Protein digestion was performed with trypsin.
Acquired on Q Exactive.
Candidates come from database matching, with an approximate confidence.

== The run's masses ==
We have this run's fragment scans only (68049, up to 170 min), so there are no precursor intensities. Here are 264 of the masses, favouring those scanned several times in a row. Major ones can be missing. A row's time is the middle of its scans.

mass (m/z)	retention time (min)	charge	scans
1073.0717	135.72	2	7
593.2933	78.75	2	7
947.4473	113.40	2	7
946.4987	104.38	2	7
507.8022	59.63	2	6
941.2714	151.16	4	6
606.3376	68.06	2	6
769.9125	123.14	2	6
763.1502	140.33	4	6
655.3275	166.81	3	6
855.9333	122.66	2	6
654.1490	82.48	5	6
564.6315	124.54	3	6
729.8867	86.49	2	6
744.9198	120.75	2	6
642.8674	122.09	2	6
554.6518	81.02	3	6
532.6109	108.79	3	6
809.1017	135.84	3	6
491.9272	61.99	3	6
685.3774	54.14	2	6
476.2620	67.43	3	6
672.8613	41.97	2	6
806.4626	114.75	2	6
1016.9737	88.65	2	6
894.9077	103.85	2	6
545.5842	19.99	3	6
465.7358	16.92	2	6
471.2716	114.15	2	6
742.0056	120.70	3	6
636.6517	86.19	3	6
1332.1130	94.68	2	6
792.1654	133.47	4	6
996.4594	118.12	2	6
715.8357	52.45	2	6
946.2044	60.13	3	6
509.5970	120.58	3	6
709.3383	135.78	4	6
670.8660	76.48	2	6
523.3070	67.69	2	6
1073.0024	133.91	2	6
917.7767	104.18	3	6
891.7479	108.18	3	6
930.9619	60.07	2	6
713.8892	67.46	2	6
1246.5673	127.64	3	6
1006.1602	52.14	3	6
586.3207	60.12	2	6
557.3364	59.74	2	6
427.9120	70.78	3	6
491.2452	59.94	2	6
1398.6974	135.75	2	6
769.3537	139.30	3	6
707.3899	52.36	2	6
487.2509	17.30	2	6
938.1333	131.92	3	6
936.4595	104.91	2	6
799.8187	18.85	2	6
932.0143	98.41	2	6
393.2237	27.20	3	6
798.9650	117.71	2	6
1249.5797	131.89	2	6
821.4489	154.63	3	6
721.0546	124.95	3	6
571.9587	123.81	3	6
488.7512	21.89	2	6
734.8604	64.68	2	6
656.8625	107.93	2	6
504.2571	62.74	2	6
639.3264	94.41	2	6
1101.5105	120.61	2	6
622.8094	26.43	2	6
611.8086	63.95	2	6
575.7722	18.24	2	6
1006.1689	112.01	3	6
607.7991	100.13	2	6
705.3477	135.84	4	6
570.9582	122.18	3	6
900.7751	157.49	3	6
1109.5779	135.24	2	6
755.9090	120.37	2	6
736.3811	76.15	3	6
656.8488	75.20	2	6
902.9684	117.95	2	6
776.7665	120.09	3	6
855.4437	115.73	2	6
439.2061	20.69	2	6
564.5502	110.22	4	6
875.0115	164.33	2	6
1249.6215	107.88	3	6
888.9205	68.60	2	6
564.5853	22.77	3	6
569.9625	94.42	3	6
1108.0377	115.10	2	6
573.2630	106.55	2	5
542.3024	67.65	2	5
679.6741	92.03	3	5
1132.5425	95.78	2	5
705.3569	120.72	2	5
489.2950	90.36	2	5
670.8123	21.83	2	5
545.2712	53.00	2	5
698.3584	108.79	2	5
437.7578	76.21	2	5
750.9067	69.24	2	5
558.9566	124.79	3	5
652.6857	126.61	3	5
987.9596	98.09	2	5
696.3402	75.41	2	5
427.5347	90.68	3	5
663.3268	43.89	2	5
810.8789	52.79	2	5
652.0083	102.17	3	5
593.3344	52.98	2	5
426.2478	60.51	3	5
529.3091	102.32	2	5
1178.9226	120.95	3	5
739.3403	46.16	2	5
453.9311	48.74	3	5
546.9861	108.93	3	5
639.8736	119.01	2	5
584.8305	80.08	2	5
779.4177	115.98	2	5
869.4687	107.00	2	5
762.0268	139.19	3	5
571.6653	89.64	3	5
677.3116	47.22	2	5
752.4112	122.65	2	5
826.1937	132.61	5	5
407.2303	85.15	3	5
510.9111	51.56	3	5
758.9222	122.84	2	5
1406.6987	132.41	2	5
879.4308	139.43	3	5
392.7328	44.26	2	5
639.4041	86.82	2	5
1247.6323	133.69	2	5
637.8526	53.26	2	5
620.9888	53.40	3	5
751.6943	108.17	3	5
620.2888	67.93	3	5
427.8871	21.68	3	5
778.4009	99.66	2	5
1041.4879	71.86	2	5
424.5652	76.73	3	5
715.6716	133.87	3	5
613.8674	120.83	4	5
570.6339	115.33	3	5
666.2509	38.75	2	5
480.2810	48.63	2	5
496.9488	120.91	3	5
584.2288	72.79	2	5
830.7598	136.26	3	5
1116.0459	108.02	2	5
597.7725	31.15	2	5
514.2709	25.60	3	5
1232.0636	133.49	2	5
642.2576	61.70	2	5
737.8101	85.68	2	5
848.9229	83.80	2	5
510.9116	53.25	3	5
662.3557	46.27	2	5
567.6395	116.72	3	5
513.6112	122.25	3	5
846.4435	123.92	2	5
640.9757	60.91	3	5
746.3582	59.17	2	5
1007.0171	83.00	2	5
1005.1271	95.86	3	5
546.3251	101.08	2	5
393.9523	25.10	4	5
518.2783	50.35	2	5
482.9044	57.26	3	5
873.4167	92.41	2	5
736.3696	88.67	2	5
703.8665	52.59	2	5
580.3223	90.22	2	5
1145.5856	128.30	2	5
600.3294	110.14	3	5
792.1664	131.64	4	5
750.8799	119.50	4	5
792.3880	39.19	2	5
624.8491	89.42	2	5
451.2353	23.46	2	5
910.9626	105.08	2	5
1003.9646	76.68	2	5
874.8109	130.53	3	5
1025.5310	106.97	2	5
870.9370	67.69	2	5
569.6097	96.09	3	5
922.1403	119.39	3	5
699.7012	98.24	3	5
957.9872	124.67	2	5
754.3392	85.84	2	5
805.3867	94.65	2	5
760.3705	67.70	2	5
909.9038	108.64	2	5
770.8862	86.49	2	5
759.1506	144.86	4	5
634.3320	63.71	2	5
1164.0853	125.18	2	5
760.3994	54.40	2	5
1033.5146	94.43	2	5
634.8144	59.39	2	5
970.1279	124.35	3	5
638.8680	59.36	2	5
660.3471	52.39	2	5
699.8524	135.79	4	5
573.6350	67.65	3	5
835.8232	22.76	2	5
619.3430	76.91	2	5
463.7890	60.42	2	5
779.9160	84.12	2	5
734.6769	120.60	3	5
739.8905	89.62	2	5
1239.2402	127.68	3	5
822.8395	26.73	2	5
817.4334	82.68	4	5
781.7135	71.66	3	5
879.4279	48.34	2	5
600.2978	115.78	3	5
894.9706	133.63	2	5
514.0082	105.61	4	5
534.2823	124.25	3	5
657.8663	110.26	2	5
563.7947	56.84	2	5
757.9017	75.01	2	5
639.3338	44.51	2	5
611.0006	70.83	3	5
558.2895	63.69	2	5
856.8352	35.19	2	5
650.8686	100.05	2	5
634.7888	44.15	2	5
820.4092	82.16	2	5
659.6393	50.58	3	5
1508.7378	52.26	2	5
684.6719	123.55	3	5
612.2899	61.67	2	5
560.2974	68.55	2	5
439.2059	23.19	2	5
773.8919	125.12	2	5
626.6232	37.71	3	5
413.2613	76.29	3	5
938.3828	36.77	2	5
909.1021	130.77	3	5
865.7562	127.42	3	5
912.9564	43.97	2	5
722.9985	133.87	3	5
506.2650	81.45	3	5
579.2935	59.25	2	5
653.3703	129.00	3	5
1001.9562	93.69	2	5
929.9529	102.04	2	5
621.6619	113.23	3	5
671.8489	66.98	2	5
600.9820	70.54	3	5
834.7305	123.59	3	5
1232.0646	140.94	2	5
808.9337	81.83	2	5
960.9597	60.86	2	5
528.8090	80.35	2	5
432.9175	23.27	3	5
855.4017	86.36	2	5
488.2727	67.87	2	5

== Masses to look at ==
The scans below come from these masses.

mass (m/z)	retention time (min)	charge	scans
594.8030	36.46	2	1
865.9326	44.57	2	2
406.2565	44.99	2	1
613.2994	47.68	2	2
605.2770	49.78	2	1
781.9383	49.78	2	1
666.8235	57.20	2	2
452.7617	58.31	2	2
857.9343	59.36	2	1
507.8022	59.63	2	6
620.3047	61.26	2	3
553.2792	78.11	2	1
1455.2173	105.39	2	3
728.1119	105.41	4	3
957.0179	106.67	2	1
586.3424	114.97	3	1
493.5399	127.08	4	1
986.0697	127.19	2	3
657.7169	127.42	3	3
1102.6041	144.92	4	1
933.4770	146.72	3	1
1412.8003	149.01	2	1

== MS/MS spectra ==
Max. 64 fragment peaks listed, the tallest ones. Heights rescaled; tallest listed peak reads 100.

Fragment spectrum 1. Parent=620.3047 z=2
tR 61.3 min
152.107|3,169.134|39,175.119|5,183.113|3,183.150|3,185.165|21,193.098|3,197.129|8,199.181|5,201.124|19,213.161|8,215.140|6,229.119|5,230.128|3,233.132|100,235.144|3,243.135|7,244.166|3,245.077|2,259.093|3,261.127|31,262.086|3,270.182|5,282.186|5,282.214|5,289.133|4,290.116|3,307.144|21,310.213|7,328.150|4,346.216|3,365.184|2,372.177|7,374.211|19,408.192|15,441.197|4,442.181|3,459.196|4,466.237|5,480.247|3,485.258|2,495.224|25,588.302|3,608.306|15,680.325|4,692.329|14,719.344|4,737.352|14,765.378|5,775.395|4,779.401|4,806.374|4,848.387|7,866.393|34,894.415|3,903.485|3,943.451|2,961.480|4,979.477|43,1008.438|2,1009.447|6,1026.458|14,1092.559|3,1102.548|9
Explained peaks: nothing assigned
Best candidate: unassigned

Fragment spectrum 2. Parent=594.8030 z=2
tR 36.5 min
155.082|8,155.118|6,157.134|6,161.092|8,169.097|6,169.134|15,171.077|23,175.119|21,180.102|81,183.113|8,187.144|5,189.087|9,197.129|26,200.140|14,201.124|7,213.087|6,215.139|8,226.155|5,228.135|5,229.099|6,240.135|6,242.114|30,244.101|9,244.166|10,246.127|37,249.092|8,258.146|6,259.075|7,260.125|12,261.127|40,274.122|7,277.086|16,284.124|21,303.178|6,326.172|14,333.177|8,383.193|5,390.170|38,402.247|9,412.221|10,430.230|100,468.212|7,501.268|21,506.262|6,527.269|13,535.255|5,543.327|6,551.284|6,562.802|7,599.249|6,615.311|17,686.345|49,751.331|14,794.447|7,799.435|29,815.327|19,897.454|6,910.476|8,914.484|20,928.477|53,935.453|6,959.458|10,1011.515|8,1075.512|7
Explained peaks:
* 430.230 = y4
* 928.477 = y9
* 686.345 = y7
* 261.127 = b2
* 390.170 = b3
* 799.435 = y8
* 197.129 = b2-CH4SO
* 501.268 = y5
* 284.124 = internal-PGE
* 615.311 = y6
* 326.172 = b3-CH4SO
* 412.221 = y4-H2O
* 333.177 = y3
* 1011.515 = y10-CH4SO
* 1075.512 = y10
* 562.802 = precursor-CH4SO²⁺
* 258.146 = y2-H2O
Best candidate: IM[+15.9949]ELANAPGEK (confident)

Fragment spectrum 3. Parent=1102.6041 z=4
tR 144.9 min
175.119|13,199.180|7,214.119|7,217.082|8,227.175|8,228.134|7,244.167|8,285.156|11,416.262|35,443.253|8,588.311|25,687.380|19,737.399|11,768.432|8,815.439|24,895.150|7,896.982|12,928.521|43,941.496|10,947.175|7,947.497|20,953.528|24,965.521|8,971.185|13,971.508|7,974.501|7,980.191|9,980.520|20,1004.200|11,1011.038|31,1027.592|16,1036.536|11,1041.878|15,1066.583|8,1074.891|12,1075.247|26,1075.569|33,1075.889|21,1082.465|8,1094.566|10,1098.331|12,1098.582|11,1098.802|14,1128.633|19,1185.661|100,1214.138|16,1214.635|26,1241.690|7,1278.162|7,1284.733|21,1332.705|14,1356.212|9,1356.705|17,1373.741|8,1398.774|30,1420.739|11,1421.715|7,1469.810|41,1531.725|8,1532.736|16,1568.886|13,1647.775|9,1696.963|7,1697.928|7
Explained peaks:
* 1185.661 = y12
* 928.521 = y9
* 1469.810 = y15
* 416.262 = y4
* 1011.038 = b17²⁺
* 1398.774 = y14
* 1214.635 = b20²⁺ isotope
* 588.311 = y6
* 953.528 = b16²⁺
* 815.439 = y8
* 1284.733 = y13
* 980.520 = b25³⁺ isotope
* 687.380 = y7
* 1128.633 = y11
* 1356.705 = b23²⁺ isotope
* 1027.592 = y10
* 1214.138 = b20²⁺
* 1041.878 = b27³⁺
* 175.119 = y1
* 1568.886 = y16
* 896.982 = b15²⁺
* 1098.331 = precursor-NH3⁴⁺
* 1074.891 = b28³⁺
* 737.399 = b6
* 285.156 = internal-QGV
* 1098.582 = precursor-NH3⁴⁺ isotope
* 980.191 = b25³⁺
* 1356.212 = b23²⁺
* 1066.583 = b18-NH3²⁺
* 768.432 = b13²⁺
* 227.175 = internal-II
* 199.180 = internal-II-CO
* 228.134 = a2
* 214.119 = internal-NV
* 1278.162 = b21²⁺
Best candidate: [+42.0106]-VNIRPDEISSIIREQIDKYDQGVQVANVGTVLQVGDGIAR (confident)

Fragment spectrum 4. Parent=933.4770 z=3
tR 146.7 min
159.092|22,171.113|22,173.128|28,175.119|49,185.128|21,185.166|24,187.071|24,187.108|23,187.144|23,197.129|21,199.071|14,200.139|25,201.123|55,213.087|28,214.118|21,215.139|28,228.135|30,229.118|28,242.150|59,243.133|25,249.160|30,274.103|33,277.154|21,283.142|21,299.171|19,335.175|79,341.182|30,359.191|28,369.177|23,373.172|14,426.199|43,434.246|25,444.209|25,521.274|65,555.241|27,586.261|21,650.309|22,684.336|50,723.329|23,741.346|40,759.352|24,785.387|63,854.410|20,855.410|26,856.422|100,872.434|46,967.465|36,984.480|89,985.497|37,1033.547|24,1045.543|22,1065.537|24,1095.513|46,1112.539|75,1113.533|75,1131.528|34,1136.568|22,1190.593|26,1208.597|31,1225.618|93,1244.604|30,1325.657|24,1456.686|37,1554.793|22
Explained peaks:
* 856.422 = y8
* 1225.618 = y11
* 984.480 = y9
* 335.175 = y3
* 1113.533 = y10 isotope
* 1112.539 = y10
* 521.274 = y5
* 785.387 = y7
* 242.150 = internal-LQ
* 201.123 = internal-IS
* 684.336 = y6
* 872.434 = b9
* 1095.513 = y10-NH3
* 426.199 = b5-H2O
* 741.346 = b8-H2O
* 1456.686 = b15-H2O
* 967.465 = y9-NH3
* 274.103 = b3
* 1208.597 = y11-NH3
* 228.135 = internal-GLG
* 1244.604 = b13
* 215.139 = internal-LE-CO
* 173.128 = internal-IS-CO
* 555.241 = b6-H2O
* 434.246 = y4
* 444.209 = b5
* 243.133 = internal-LE
* 759.352 = b8
* 187.071 = internal-GE
* 187.108 = internal-SV
* 369.177 = b4-H2O
* 1554.793 = y14
* 171.113 = internal-GL
* 199.071 = b2-H2O
* 373.172 = internal-GESV
Best candidate: ESGLGESVISDGLETVLQQATYSVGMK (confident)

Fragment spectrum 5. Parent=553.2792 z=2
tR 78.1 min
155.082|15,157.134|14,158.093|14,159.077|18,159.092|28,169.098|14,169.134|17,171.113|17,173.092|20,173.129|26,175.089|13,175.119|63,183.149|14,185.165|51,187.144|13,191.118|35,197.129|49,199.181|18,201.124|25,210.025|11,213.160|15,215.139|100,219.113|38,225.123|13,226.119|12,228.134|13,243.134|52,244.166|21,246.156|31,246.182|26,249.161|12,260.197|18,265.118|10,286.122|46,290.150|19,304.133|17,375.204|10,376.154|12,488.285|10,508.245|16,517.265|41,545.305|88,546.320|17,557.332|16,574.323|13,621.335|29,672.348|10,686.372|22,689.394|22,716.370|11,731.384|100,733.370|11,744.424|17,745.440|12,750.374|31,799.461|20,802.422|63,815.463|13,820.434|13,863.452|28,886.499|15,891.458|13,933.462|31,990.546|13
Explained peaks:
* 731.384 = y6
* 545.305 = y5
* 802.422 = y7
* 175.119 = y1
* 286.122 = b3-H2O
* 933.462 = y8
* 246.156 = y2
* 159.092 = imm. W
* 173.092 = b2
* 304.133 = b3
* 155.082 = b2-H2O
* 158.093 = y1-NH3
* 488.285 = y4
Best candidate: ATMAWGLEAR (confident)

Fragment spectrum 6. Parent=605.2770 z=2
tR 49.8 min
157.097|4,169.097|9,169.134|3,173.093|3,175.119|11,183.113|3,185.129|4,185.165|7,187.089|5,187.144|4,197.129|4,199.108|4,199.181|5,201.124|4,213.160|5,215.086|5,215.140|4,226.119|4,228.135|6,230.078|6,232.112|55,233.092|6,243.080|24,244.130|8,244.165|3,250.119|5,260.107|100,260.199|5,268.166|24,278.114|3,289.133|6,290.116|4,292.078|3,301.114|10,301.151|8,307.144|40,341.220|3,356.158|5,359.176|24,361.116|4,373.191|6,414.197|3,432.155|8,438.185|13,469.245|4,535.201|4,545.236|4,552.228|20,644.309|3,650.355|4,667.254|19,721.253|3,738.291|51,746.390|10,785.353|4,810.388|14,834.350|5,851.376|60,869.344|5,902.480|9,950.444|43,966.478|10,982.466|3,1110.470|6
Explained peaks:
* 260.107 = b2
* 851.376 = y7
* 232.112 = a2
* 738.291 = y6
* 950.444 = y8
* 307.144 = y2
* 359.176 = b3
* 552.228 = y4
* 667.254 = y5
* 438.185 = y3
* 301.114 = internal-ADN
* 432.155 = internal-ADNM
* 185.165 = internal-VI-CO
* 1110.470 = y9
* 373.191 = internal-C[+57.0215]VI
* 289.133 = y2-H2O
* 230.078 = internal-DN
* 213.160 = internal-VI
* 834.350 = y7-NH3
* 185.129 = internal-IA
* 361.116 = internal-DNM
* 535.201 = y4-NH3
* 290.116 = y2-NH3
* 292.078 = internal-MC[+57.0215]
* 414.197 = internal-IADN
Best candidate: VC[+57.0215]VIADNMC[+57.0215]K (confident)

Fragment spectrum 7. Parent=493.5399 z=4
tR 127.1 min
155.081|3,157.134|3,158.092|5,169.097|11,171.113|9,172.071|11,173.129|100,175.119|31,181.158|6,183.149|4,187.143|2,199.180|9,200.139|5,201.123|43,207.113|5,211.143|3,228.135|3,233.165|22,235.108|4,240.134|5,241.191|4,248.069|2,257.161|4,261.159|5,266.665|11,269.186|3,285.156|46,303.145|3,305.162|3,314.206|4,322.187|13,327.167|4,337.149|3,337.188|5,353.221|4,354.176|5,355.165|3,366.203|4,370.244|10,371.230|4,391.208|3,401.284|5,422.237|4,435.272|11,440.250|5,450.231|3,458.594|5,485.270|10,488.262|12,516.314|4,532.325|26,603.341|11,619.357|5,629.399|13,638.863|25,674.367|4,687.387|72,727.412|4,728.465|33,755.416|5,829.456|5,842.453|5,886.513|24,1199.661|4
Explained peaks:
* 173.129 = a2
* 687.387 = y12²⁺
* 285.156 = internal-LGN
* 201.123 = b2
* 175.119 = y1
* 532.325 = y4
* 638.863 = y11²⁺
* 886.513 = y8
* 233.165 = internal-LF-CO
* 322.187 = y2
* 488.262 = internal-PAYR
* 169.097 = internal-PA
* 266.665 = y4²⁺
* 603.341 = y10²⁺
* 435.272 = y3
* 172.071 = internal-GN
* 485.270 = b5
* 171.113 = internal-LG
* 829.456 = y15²⁺
* 261.159 = internal-LF
* 207.113 = internal-AY-CO
* 619.357 = y5
* 200.139 = internal-NL-CO
* 458.594 = y12³⁺
* 158.092 = y1-NH3
* 314.206 = b3
* 353.221 = b4-H2O
* 371.230 = b4
* 183.149 = internal-LP-CO
* 235.108 = internal-AY
* 155.081 = internal-PG
* 391.208 = internal-AYR
* 211.143 = internal-LP
* 305.162 = y2-NH3
* 228.135 = internal-NL
Best candidate: SLLGNLPAYRPGISPLFR (confident)

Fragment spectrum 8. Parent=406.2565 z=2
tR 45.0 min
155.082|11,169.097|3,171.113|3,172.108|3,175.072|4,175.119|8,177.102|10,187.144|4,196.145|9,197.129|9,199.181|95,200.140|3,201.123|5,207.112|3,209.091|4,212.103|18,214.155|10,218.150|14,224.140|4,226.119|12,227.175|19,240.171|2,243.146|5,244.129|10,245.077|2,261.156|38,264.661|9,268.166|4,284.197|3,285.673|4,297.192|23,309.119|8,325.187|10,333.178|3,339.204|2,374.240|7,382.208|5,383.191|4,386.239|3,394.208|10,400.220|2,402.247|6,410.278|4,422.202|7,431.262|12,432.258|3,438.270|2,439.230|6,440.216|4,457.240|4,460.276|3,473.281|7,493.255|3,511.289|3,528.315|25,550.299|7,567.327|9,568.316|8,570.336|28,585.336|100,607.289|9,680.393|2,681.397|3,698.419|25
Explained peaks:
* 585.336 = y6
* 199.181 = a2
* 261.156 = y2
* 698.419 = y7
* 528.315 = y5
* 227.175 = b2
* 212.103 = internal-GPG
* 431.262 = y4
* 155.082 = internal-GP
* 325.187 = internal-LGPG
* 244.129 = y2-NH3
* 264.661 = y5²⁺
* 374.240 = y3
* 243.146 = y2-H2O
* 382.208 = internal-PGLN
* 268.166 = internal-LGP
* 410.278 = a5
* 681.397 = y7-NH3
* 511.289 = y5-NH3
* 284.197 = b3
* 171.113 = internal-LG
* 438.270 = b5
Best candidate: LLGPGLNK (tentative) / ILGPGLNK (tentative)
The I/L forms fit the peaks equally well.

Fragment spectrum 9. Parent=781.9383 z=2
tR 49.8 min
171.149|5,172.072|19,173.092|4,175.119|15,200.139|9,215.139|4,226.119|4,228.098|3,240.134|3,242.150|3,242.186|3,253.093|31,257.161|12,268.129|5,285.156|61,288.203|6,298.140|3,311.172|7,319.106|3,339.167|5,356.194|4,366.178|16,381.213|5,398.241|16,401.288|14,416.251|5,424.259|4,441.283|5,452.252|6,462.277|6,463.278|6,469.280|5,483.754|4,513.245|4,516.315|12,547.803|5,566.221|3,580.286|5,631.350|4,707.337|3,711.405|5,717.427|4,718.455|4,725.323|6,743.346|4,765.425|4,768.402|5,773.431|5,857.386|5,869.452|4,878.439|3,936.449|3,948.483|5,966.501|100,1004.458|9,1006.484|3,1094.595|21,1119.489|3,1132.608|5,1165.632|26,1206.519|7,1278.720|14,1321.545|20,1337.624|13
Explained peaks: nothing assigned
Best candidate: no reliable match

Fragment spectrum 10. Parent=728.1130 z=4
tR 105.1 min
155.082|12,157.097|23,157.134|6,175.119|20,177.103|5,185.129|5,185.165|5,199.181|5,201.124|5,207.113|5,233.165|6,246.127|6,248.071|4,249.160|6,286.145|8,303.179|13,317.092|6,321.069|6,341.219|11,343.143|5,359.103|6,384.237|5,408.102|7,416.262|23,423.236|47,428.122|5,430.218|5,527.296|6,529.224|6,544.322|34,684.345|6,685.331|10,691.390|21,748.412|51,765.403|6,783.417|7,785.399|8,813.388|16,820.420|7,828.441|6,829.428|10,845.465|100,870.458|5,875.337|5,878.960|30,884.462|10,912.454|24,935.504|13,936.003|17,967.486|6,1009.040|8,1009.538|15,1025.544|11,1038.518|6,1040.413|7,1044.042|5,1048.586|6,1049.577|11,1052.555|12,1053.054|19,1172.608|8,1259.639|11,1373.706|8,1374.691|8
Explained peaks:
* 845.465 = y7
* 748.412 = y6
* 423.236 = y7²⁺
* 544.322 = y4
* 878.960 = y15²⁺
* 157.097 = b2
* 416.262 = y3
* 691.390 = y5
* 175.119 = y1
* 1053.054 = y18²⁺ isotope
* 936.003 = y16²⁺ isotope
* 1009.538 = y17²⁺ isotope
* 303.179 = y2
* 935.504 = y16²⁺
* 155.082 = internal-PG
* 1052.555 = y18²⁺
* 341.219 = internal-IVQ
* 829.428 = y14²⁺
* 1009.040 = y17²⁺
* 820.420 = y14-H2O²⁺
* 408.102 = internal-SC[+57.0215]C[+57.0215]
* 1040.413 = b9
* 527.296 = y4-NH3
* 828.441 = y7-NH3
* 765.403 = y13²⁺
* 529.224 = internal-PTSNE
* 321.069 = internal-C[+57.0215]C[+57.0215]
* 201.124 = internal-LS
* 1044.042 = y18-NH3²⁺
* 875.337 = b8-H2O
* 384.237 = internal-VQR
* 248.071 = internal-SC[+57.0215]
Best candidate: GVESC[+57.0215]C[+57.0215]LSFIVQRPTSNEPGFQLQR (confident)

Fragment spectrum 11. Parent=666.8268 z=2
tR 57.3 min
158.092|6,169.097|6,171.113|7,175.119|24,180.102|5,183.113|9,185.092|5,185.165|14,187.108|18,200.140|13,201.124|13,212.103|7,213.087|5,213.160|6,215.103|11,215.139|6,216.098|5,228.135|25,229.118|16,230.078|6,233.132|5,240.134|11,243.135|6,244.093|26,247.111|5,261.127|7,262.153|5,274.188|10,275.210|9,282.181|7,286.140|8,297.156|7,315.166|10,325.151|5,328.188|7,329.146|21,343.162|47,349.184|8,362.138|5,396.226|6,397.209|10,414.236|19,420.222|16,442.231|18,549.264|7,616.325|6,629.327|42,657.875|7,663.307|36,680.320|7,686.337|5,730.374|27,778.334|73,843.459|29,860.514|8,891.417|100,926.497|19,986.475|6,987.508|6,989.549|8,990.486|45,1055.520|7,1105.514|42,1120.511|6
Explained peaks:
* 891.417 = y8
* 778.334 = y7
* 343.162 = b4
* 990.486 = y9
* 1105.514 = y10
* 663.307 = y6
* 244.093 = internal-NE
* 228.135 = b3
* 175.119 = y1
* 414.236 = a5
* 187.108 = internal-DV-CO
* 442.231 = b5
* 420.222 = y4
* 229.118 = internal-ID
* 185.165 = internal-VI-CO
* 200.140 = a3
* 201.124 = internal-ID-CO
* 215.103 = internal-DV
* 315.166 = a4
* 349.184 = y3
* 286.140 = internal-GID
* 328.188 = internal-IDV
* 549.264 = y5
* 171.113 = internal-GI
* 213.160 = internal-VI
* 230.078 = internal-DN
* 158.092 = y1-NH3
* 262.153 = y2
* 325.151 = b4-H2O
* 216.098 = internal-NE-CO
Best candidate: GGIDVIDNEASSR (confident)

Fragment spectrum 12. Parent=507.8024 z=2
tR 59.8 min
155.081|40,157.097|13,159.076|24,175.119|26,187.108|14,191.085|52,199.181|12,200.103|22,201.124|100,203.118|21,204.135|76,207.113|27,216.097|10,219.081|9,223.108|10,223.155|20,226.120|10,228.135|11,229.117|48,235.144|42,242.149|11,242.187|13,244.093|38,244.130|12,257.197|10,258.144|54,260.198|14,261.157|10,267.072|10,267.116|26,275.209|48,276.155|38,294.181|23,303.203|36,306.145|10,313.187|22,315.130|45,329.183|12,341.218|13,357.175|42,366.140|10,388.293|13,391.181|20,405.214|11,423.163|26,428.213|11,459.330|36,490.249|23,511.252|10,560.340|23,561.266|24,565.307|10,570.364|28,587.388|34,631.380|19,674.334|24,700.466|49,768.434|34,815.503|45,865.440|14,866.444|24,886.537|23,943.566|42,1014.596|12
Explained peaks:
* 700.466 = y6
* 275.209 = y2
* 815.503 = y7
* 315.130 = b4
* 357.175 = internal-DLQ
* 943.566 = y9
* 244.093 = internal-GAD
* 459.330 = y4
* 587.388 = y5
* 570.364 = y5-NH3
* 886.537 = y8
* 200.103 = b3
* 313.187 = internal-LQA
* 388.293 = y3
* 1014.596 = precursor
* 428.213 = b5
* 257.197 = y2-H2O
Best candidate: AGADLQALKK (confident)

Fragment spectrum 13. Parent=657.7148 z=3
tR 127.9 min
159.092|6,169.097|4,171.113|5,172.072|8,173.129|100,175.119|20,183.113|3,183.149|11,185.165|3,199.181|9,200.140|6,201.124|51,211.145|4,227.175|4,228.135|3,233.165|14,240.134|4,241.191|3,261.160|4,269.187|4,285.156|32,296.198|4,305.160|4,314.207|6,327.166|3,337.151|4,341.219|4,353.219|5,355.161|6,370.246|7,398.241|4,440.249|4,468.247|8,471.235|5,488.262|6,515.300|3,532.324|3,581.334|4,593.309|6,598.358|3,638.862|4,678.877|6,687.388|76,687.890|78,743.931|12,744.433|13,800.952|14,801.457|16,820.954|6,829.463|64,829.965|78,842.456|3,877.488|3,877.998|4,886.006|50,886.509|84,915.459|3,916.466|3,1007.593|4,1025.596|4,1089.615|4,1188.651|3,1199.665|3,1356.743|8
The same neutral mass as scan 7, in a different charge state. Shared peaks include that scan's b2, b3, y1, y4, y8, y11²⁺, y12²⁺ and y15²⁺.
Explained peaks:
* 173.129 = a2
* 886.509 = y8
* 829.965 = y15²⁺ isotope
* 687.890 = y12²⁺ isotope
* 687.388 = y12²⁺
* 829.463 = y15²⁺
* 201.124 = b2
* 886.006 = y16²⁺
* 285.156 = internal-LGN
* 175.119 = y1
* 801.457 = y14²⁺ isotope
* 800.952 = y14²⁺
* 233.165 = internal-LF-CO
* 744.433 = y13²⁺ isotope
* 743.931 = y13²⁺
* 183.149 = internal-LP-CO
* 199.181 = internal-LL-CO
* 1356.743 = y12-NH3
* 468.247 = b5-NH3
* 172.072 = internal-GN
* 820.954 = y15-NH3²⁺
* 200.140 = internal-NL-CO
* 488.262 = internal-PAYR
* 314.207 = b3
* 678.877 = y12-NH3²⁺
* 353.219 = b4-H2O
* 171.113 = internal-LG
* 227.175 = internal-LL
* 398.241 = internal-LLGN
* 305.160 = y2-NH3
* 638.862 = y11²⁺
* 877.998 = y16-NH3²⁺ isotope
* 581.334 = b6-NH3
* 169.097 = internal-PA
* 1025.596 = y9-NH3
* 211.145 = internal-LP
* 296.198 = b3-H2O
* 261.160 = internal-LF
* 598.358 = b6
* 532.324 = y4
* 228.135 = internal-NL
* 877.488 = y16-NH3²⁺
* 1188.651 = y10-NH3
* 183.113 = b2-H2O
* 515.300 = y4-NH3
Best candidate: SLLGNLPAYRPGISPLFR (confident)

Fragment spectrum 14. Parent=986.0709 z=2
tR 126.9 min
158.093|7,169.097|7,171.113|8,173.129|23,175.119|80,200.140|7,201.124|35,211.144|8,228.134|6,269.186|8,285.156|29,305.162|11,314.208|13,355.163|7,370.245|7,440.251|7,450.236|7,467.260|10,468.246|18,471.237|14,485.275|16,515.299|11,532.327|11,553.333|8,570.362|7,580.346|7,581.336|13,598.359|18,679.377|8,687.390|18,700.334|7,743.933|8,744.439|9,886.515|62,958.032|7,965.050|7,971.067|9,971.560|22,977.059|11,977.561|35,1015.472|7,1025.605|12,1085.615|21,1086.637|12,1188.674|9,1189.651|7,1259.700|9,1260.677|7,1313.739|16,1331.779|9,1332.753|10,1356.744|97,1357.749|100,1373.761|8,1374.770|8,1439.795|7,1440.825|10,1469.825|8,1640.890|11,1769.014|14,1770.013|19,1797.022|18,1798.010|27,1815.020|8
The same neutral mass as scan 7, in a different charge state and at about the same time. Recurring here: scan 7's b2, b3, b5, y1, y4, y8 and y12²⁺.
Explained peaks:
* 1357.749 = y12-NH3 isotope
* 1356.744 = y12-NH3
* 175.119 = y1
* 886.515 = y8
* 201.124 = b2
* 977.561 = precursor-NH3²⁺
* 285.156 = internal-LGN
* 1798.010 = b17 isotope
* 173.129 = a2
* 1085.615 = b10
* 1770.013 = a17 isotope
* 598.359 = b6
* 468.246 = b5-NH3
* 687.390 = y12²⁺
* 1797.022 = b17
* 485.275 = b5
* 1769.014 = a17
* 581.336 = b6-NH3
* 314.208 = b3
* 977.059 = precursor-H2O²⁺
* 532.327 = y4
* 515.299 = y4-NH3
* 305.162 = y2-NH3
* 1640.890 = y15-NH3
* 467.260 = b5-H2O
* 744.439 = y13²⁺ isotope
* 1259.700 = y11-NH3
* 171.113 = internal-LG
* 1374.770 = y12 isotope
* 1469.825 = y13-NH3
* 1373.761 = y12
* 211.144 = internal-LP
* 743.933 = y13²⁺
* 158.093 = y1-NH3
* 1439.795 = b14
* 200.140 = internal-NL-CO
* 580.346 = b6-H2O
* 169.097 = internal-PA
* 570.362 = a6
* 228.134 = internal-NL
Best candidate: SLLGNLPAYRPGISPLFR (fairly confident)

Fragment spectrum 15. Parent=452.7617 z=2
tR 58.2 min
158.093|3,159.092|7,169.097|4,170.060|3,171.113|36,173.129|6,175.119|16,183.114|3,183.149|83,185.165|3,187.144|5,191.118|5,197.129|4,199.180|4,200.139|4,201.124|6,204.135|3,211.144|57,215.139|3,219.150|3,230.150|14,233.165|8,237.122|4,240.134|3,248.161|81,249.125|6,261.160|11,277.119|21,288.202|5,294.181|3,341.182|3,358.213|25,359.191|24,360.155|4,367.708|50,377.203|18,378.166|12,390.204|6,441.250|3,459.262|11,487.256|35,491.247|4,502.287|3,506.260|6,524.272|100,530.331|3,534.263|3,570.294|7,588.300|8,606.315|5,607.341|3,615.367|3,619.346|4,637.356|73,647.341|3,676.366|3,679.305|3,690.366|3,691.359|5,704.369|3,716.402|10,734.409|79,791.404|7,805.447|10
Explained peaks:
* 524.272 = y4
* 183.149 = internal-PL-CO
* 248.161 = y2
* 734.409 = y6
* 637.356 = y5
* 211.144 = internal-PL
* 367.708 = y6²⁺
* 171.113 = b2
* 487.256 = internal-PLFE
* 358.213 = internal-PLF
* 359.191 = y3-H2O
* 277.119 = internal-FE
* 377.203 = y3
* 230.150 = y2-H2O
* 378.166 = internal-FET
* 261.160 = internal-LF
* 805.447 = y7
* 716.402 = y6-H2O
* 233.165 = internal-LF-CO
* 588.300 = internal-PLFET
* 390.204 = internal-LFE
* 249.125 = internal-FE-CO
* 506.260 = y4-H2O
* 619.346 = y5-H2O
* 360.155 = internal-FET-H2O
* 491.247 = internal-LFET
* 169.097 = internal-AP
Best candidate: VAPLFETK (confident)

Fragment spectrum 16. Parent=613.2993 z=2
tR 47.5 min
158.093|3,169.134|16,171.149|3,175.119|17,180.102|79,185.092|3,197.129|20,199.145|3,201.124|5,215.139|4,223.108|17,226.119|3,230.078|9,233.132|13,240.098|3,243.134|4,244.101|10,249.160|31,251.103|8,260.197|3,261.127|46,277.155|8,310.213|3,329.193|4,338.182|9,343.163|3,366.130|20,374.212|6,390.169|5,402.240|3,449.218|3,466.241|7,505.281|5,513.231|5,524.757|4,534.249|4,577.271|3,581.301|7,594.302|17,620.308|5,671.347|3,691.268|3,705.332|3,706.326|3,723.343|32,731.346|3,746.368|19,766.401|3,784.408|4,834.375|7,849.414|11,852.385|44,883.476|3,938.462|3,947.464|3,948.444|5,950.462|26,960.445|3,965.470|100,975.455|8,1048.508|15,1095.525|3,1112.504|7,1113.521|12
Explained peaks:
* 965.470 = y7
* 261.127 = b2
* 852.385 = y6
* 723.343 = y5
* 197.129 = b2-CH4SO
* 594.302 = y4
* 175.119 = y1
* 1048.508 = y8-CH4SO
* 233.132 = a2
* 338.182 = y2
* 1112.504 = y8
* 466.241 = y3
* 581.301 = precursor-CH4SO²⁺
* 834.375 = y6-H2O
* 374.212 = b3
* 390.169 = internal-M[+15.9949]LE
* 948.444 = y7-NH3
* 215.139 = internal-LE-CO
* 243.134 = internal-LE
* 449.218 = y3-NH3
* 705.332 = y5-H2O
* 158.093 = y1-NH3
* 310.213 = b3-CH4SO
* 577.271 = y4-NH3
* 947.464 = y7-H2O
Best candidate: IM[+15.9949]LEEQQYR (confident)

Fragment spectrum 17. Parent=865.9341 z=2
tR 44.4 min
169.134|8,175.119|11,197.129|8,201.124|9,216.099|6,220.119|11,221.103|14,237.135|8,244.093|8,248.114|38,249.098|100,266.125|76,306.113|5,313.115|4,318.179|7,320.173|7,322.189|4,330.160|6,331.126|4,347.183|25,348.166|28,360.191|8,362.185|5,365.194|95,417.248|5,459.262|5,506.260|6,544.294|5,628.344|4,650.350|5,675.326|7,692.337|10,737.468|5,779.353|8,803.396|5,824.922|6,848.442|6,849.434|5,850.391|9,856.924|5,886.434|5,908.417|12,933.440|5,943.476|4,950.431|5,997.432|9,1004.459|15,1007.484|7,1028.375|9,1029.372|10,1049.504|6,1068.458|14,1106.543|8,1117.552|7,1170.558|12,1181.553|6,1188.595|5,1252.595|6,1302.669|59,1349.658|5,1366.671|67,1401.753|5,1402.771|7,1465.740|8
Explained peaks:
* 249.098 = b2-NH3
* 365.194 = b3
* 266.125 = b2
* 1366.671 = y12
* 1302.669 = y12-CH4SO
* 248.114 = b2-H2O
* 348.166 = b3-NH3
* 347.183 = b3-H2O
* 1170.558 = y10
* 908.417 = y8
* 692.337 = y6
* 1465.740 = y13
* 1106.543 = y10-CH4SO
* 197.129 = internal-VP
* 360.191 = internal-PVY
* 237.135 = internal-HV
* 169.134 = internal-VP-CO
* 318.179 = y3
* 1007.484 = y9
* 1252.595 = y11-NH3
* 1349.658 = y12-NH3
* 856.924 = precursor-H2O²⁺
* 459.262 = internal-VPVY
* 417.248 = y4
* 544.294 = b5-NH3
* 628.344 = y6-CH4SO
Best candidate: QHVPVYVSEQM[+15.9949]VGNK (confident)

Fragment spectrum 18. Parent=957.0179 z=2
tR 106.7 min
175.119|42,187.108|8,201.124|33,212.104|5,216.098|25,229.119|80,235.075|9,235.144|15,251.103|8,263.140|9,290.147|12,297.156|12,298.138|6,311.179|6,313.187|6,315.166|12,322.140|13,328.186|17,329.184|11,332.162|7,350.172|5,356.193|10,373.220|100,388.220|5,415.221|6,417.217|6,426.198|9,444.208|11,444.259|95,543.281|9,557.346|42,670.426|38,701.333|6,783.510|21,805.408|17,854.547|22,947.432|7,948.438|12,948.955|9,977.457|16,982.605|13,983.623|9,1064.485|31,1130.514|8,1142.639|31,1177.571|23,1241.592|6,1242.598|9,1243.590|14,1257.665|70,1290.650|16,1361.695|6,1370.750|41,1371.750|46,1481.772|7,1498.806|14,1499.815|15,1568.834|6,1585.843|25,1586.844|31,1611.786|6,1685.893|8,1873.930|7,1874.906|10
Explained peaks:
* 373.220 = y3
* 444.259 = y4
* 229.119 = b2
* 175.119 = y1
* 557.346 = y5
* 670.426 = y6
* 201.124 = a2
* 854.547 = y8
* 783.510 = y7
* 1243.590 = b11
* 982.605 = y9
* 356.193 = y3-NH3
* 1130.514 = b10
* 313.187 = internal-QAL
Best candidate: IDLNEKDCQALLLAPTR (confident)

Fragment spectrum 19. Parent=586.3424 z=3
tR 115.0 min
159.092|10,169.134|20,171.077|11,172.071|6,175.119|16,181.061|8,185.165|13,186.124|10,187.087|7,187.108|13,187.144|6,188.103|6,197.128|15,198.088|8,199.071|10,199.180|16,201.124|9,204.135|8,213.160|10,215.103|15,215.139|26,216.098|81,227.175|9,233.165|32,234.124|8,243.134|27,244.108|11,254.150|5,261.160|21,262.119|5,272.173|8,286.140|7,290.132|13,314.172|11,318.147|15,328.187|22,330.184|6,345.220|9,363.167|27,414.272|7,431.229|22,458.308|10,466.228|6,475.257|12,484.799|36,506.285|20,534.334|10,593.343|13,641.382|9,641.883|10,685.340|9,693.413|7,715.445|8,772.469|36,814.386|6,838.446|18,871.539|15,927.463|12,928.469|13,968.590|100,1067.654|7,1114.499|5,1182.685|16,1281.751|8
Explained peaks:
* 968.590 = y9
* 216.098 = b2
* 772.469 = y7
* 484.799 = y9²⁺
* 233.165 = internal-FI-CO
* 363.167 = b3
* 243.134 = internal-EL
* 215.139 = internal-EL-CO
* 328.187 = internal-IVD
* 261.160 = internal-FI
* 169.134 = internal-VP-CO
* 199.180 = internal-LL-CO
* 1182.685 = y11
* 175.119 = y1
* 215.103 = internal-VD
* 871.539 = y8
* 197.128 = internal-VP
* 187.108 = internal-VD-CO
* 185.165 = internal-IV-CO
* 475.257 = internal-FIVD
* 314.172 = internal-VDV
* 213.160 = internal-IV
* 458.308 = y4
* 534.334 = y10²⁺
* 199.071 = b2-NH3
* 186.124 = internal-GK
* 641.883 = y12²⁺ isotope
* 641.382 = y12²⁺
* 227.175 = internal-LL
* 198.088 = b2-H2O
* 1281.751 = y12
* 715.445 = y6
* 234.124 = internal-NF-CO
* 1067.654 = y10
* 188.103 = a2
* 254.150 = internal-PVG
* 262.119 = internal-NF
Best candidate: TNFIVDVPVGKELLGR (confident)

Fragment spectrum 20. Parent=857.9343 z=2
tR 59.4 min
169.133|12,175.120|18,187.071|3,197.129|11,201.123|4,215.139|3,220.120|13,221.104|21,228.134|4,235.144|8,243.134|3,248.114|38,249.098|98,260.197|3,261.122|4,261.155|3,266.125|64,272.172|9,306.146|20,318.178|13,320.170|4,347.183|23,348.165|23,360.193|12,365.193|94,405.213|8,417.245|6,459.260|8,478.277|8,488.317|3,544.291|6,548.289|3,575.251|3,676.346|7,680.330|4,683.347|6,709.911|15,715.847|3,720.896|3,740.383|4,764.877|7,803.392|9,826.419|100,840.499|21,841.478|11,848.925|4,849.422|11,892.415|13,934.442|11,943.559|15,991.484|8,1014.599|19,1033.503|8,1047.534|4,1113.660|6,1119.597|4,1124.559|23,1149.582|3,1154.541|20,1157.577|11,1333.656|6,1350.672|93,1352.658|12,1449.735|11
Against scan 17, the neutral mass is about 16.00 Da lighter. Shared peaks include that scan's b2, b3, y3 and y4. Shifted by that mass: that scan's y6 to 676.346, y8 to 892.415, y9 to 991.484, y10 to 1154.541, y12 to 1350.672.
Explained peaks:
* 249.098 = b2-NH3
* 365.193 = b3
* 1350.672 = y12
* 266.125 = b2
* 248.114 = b2-H2O
* 347.183 = b3-H2O
* 348.165 = b3-NH3
* 1154.541 = y10
* 318.178 = y3
* 892.415 = y8
* 360.193 = internal-PVY
* 169.133 = internal-VP-CO
* 849.422 = precursor-NH3²⁺
* 197.129 = internal-VP
* 1449.735 = y13
* 459.260 = internal-VPVY
* 991.484 = y9
* 676.346 = y6
* 1333.656 = y12-NH3
* 544.291 = b5-NH3
* 417.245 = y4
* 848.925 = precursor-H2O²⁺
* 1149.582 = b10-H2O
* 261.155 = y2
* 548.289 = y5
Best candidate: QHVPVYVSEQMVGNK (confident)

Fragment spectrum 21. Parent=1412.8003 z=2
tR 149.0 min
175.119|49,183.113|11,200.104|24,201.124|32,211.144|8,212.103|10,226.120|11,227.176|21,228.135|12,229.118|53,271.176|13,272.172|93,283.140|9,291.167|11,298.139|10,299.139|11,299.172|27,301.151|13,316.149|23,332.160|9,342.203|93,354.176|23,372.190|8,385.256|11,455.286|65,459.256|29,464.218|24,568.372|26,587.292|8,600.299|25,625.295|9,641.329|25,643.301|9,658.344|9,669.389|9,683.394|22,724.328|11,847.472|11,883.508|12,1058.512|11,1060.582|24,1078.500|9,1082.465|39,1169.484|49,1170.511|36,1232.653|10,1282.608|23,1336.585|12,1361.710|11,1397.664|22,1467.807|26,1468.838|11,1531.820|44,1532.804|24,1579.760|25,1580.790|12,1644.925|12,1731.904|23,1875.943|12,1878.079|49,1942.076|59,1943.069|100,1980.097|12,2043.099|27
Explained peaks:
* 1943.069 = y19 isotope
* 342.203 = b3
* 272.172 = y2
* 455.286 = b4
* 1942.076 = y19
* 229.118 = b2
* 1878.079 = y19-CH4SO
* 175.119 = y1
* 1531.820 = y15
* 201.124 = a2
* 2043.099 = y20
* 568.372 = b5
* 1060.582 = y10
* 316.149 = internal-DVT
* 683.394 = b6
* 227.176 = internal-LL
* 883.508 = b8
* 1361.710 = y13
* 385.256 = y3
* 847.472 = y7
* 1232.653 = y12
* 298.139 = internal-DVT-H2O
* 211.144 = internal-PL
Best candidate: DLLLLDVTPLSLGLETAGGVM[+15.9949]TTLIPR (confident)

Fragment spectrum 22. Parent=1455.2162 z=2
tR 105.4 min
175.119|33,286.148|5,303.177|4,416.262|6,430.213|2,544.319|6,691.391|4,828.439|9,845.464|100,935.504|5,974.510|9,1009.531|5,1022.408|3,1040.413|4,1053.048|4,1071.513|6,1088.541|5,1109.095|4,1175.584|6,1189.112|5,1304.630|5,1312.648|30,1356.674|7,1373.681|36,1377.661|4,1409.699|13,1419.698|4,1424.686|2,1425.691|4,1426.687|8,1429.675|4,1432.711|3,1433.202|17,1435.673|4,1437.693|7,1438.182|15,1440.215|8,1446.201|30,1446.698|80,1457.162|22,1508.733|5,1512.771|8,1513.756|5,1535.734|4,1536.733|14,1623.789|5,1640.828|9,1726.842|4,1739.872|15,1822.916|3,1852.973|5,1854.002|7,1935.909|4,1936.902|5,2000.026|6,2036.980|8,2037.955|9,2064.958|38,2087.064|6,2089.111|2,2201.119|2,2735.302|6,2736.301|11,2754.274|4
The same neutral mass as scan 10, at another charge and at about the same time. Recurring here: that scan's b9, y1, y2, y3, y4, y5, y7 and y16²⁺.
Explained peaks:
* 845.464 = y7
* 1446.698 = precursor-NH3²⁺
* 2064.958 = b18
* 1373.681 = y12
* 175.119 = y1
* 1446.201 = precursor-H2O²⁺
* 1312.648 = y22²⁺
* 1739.872 = y15-NH3
* 1536.733 = b13
* 2736.301 = y23-NH3
* 1640.828 = y14-NH3
* 828.439 = y7-NH3
* 974.510 = y8
* 1512.771 = y13-NH3
* 1426.687 = y24²⁺
* 1356.674 = y12-NH3
* 1175.584 = y10
* 1071.513 = y9-NH3
* 2735.302 = b24
* 416.262 = y3
* 2000.026 = y17-NH3
* 544.319 = y4
* 2087.064 = y18-NH3
* 1936.902 = b17 isotope
* 1189.112 = y20²⁺
* 286.148 = y2-NH3
* 1088.541 = y9
* 1508.733 = a13
* 1852.973 = y16-NH3
* 935.504 = y16²⁺
* 303.177 = y2
* 1040.413 = b9
* 1935.909 = b17
* 1109.095 = y19²⁺
* 691.391 = y5
* 1022.408 = b9-H2O
* 430.213 = internal-PGFQ
Best candidate: GVESC[+57.0215]C[+57.0215]LSFIVQRPTSNEPGFQLQR (confident)

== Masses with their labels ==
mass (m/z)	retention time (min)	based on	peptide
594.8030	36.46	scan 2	IM[+15.9949]ELANAPGEK
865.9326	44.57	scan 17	QHVPVYVSEQM[+15.9949]VGNK
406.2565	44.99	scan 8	LLGPGLNK (I or L uncertain)
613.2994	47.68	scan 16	IM[+15.9949]LEEQQYR
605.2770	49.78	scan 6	VC[+57.0215]VIADNMC[+57.0215]K
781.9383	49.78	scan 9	not assigned
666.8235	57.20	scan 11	GGIDVIDNEASSR
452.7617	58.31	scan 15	VAPLFETK
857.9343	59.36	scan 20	QHVPVYVSEQMVGNK
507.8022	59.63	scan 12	AGADLQALKK
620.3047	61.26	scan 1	not assigned
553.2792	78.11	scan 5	ATMAWGLEAR
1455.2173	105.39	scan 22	GVESC[+57.0215]C[+57.0215]LSFIVQRPTSNEPGFQLQR
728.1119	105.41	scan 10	GVESC[+57.0215]C[+57.0215]LSFIVQRPTSNEPGFQLQR
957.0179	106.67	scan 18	IDLNEKDCQALLLAPTR
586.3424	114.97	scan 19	TNFIVDVPVGKELLGR
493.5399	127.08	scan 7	SLLGNLPAYRPGISPLFR
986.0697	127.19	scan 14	SLLGNLPAYRPGISPLFR
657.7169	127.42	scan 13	SLLGNLPAYRPGISPLFR
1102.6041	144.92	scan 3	[+42.0106]-VNIRPDEISSIIREQIDKYDQGVQVANVGTVLQVGDGIAR
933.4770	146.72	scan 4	ESGLGESVISDGLETVLQQATYSVGMK
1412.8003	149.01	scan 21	DLLLLDVTPLSLGLETAGGVM[+15.9949]TTLIPR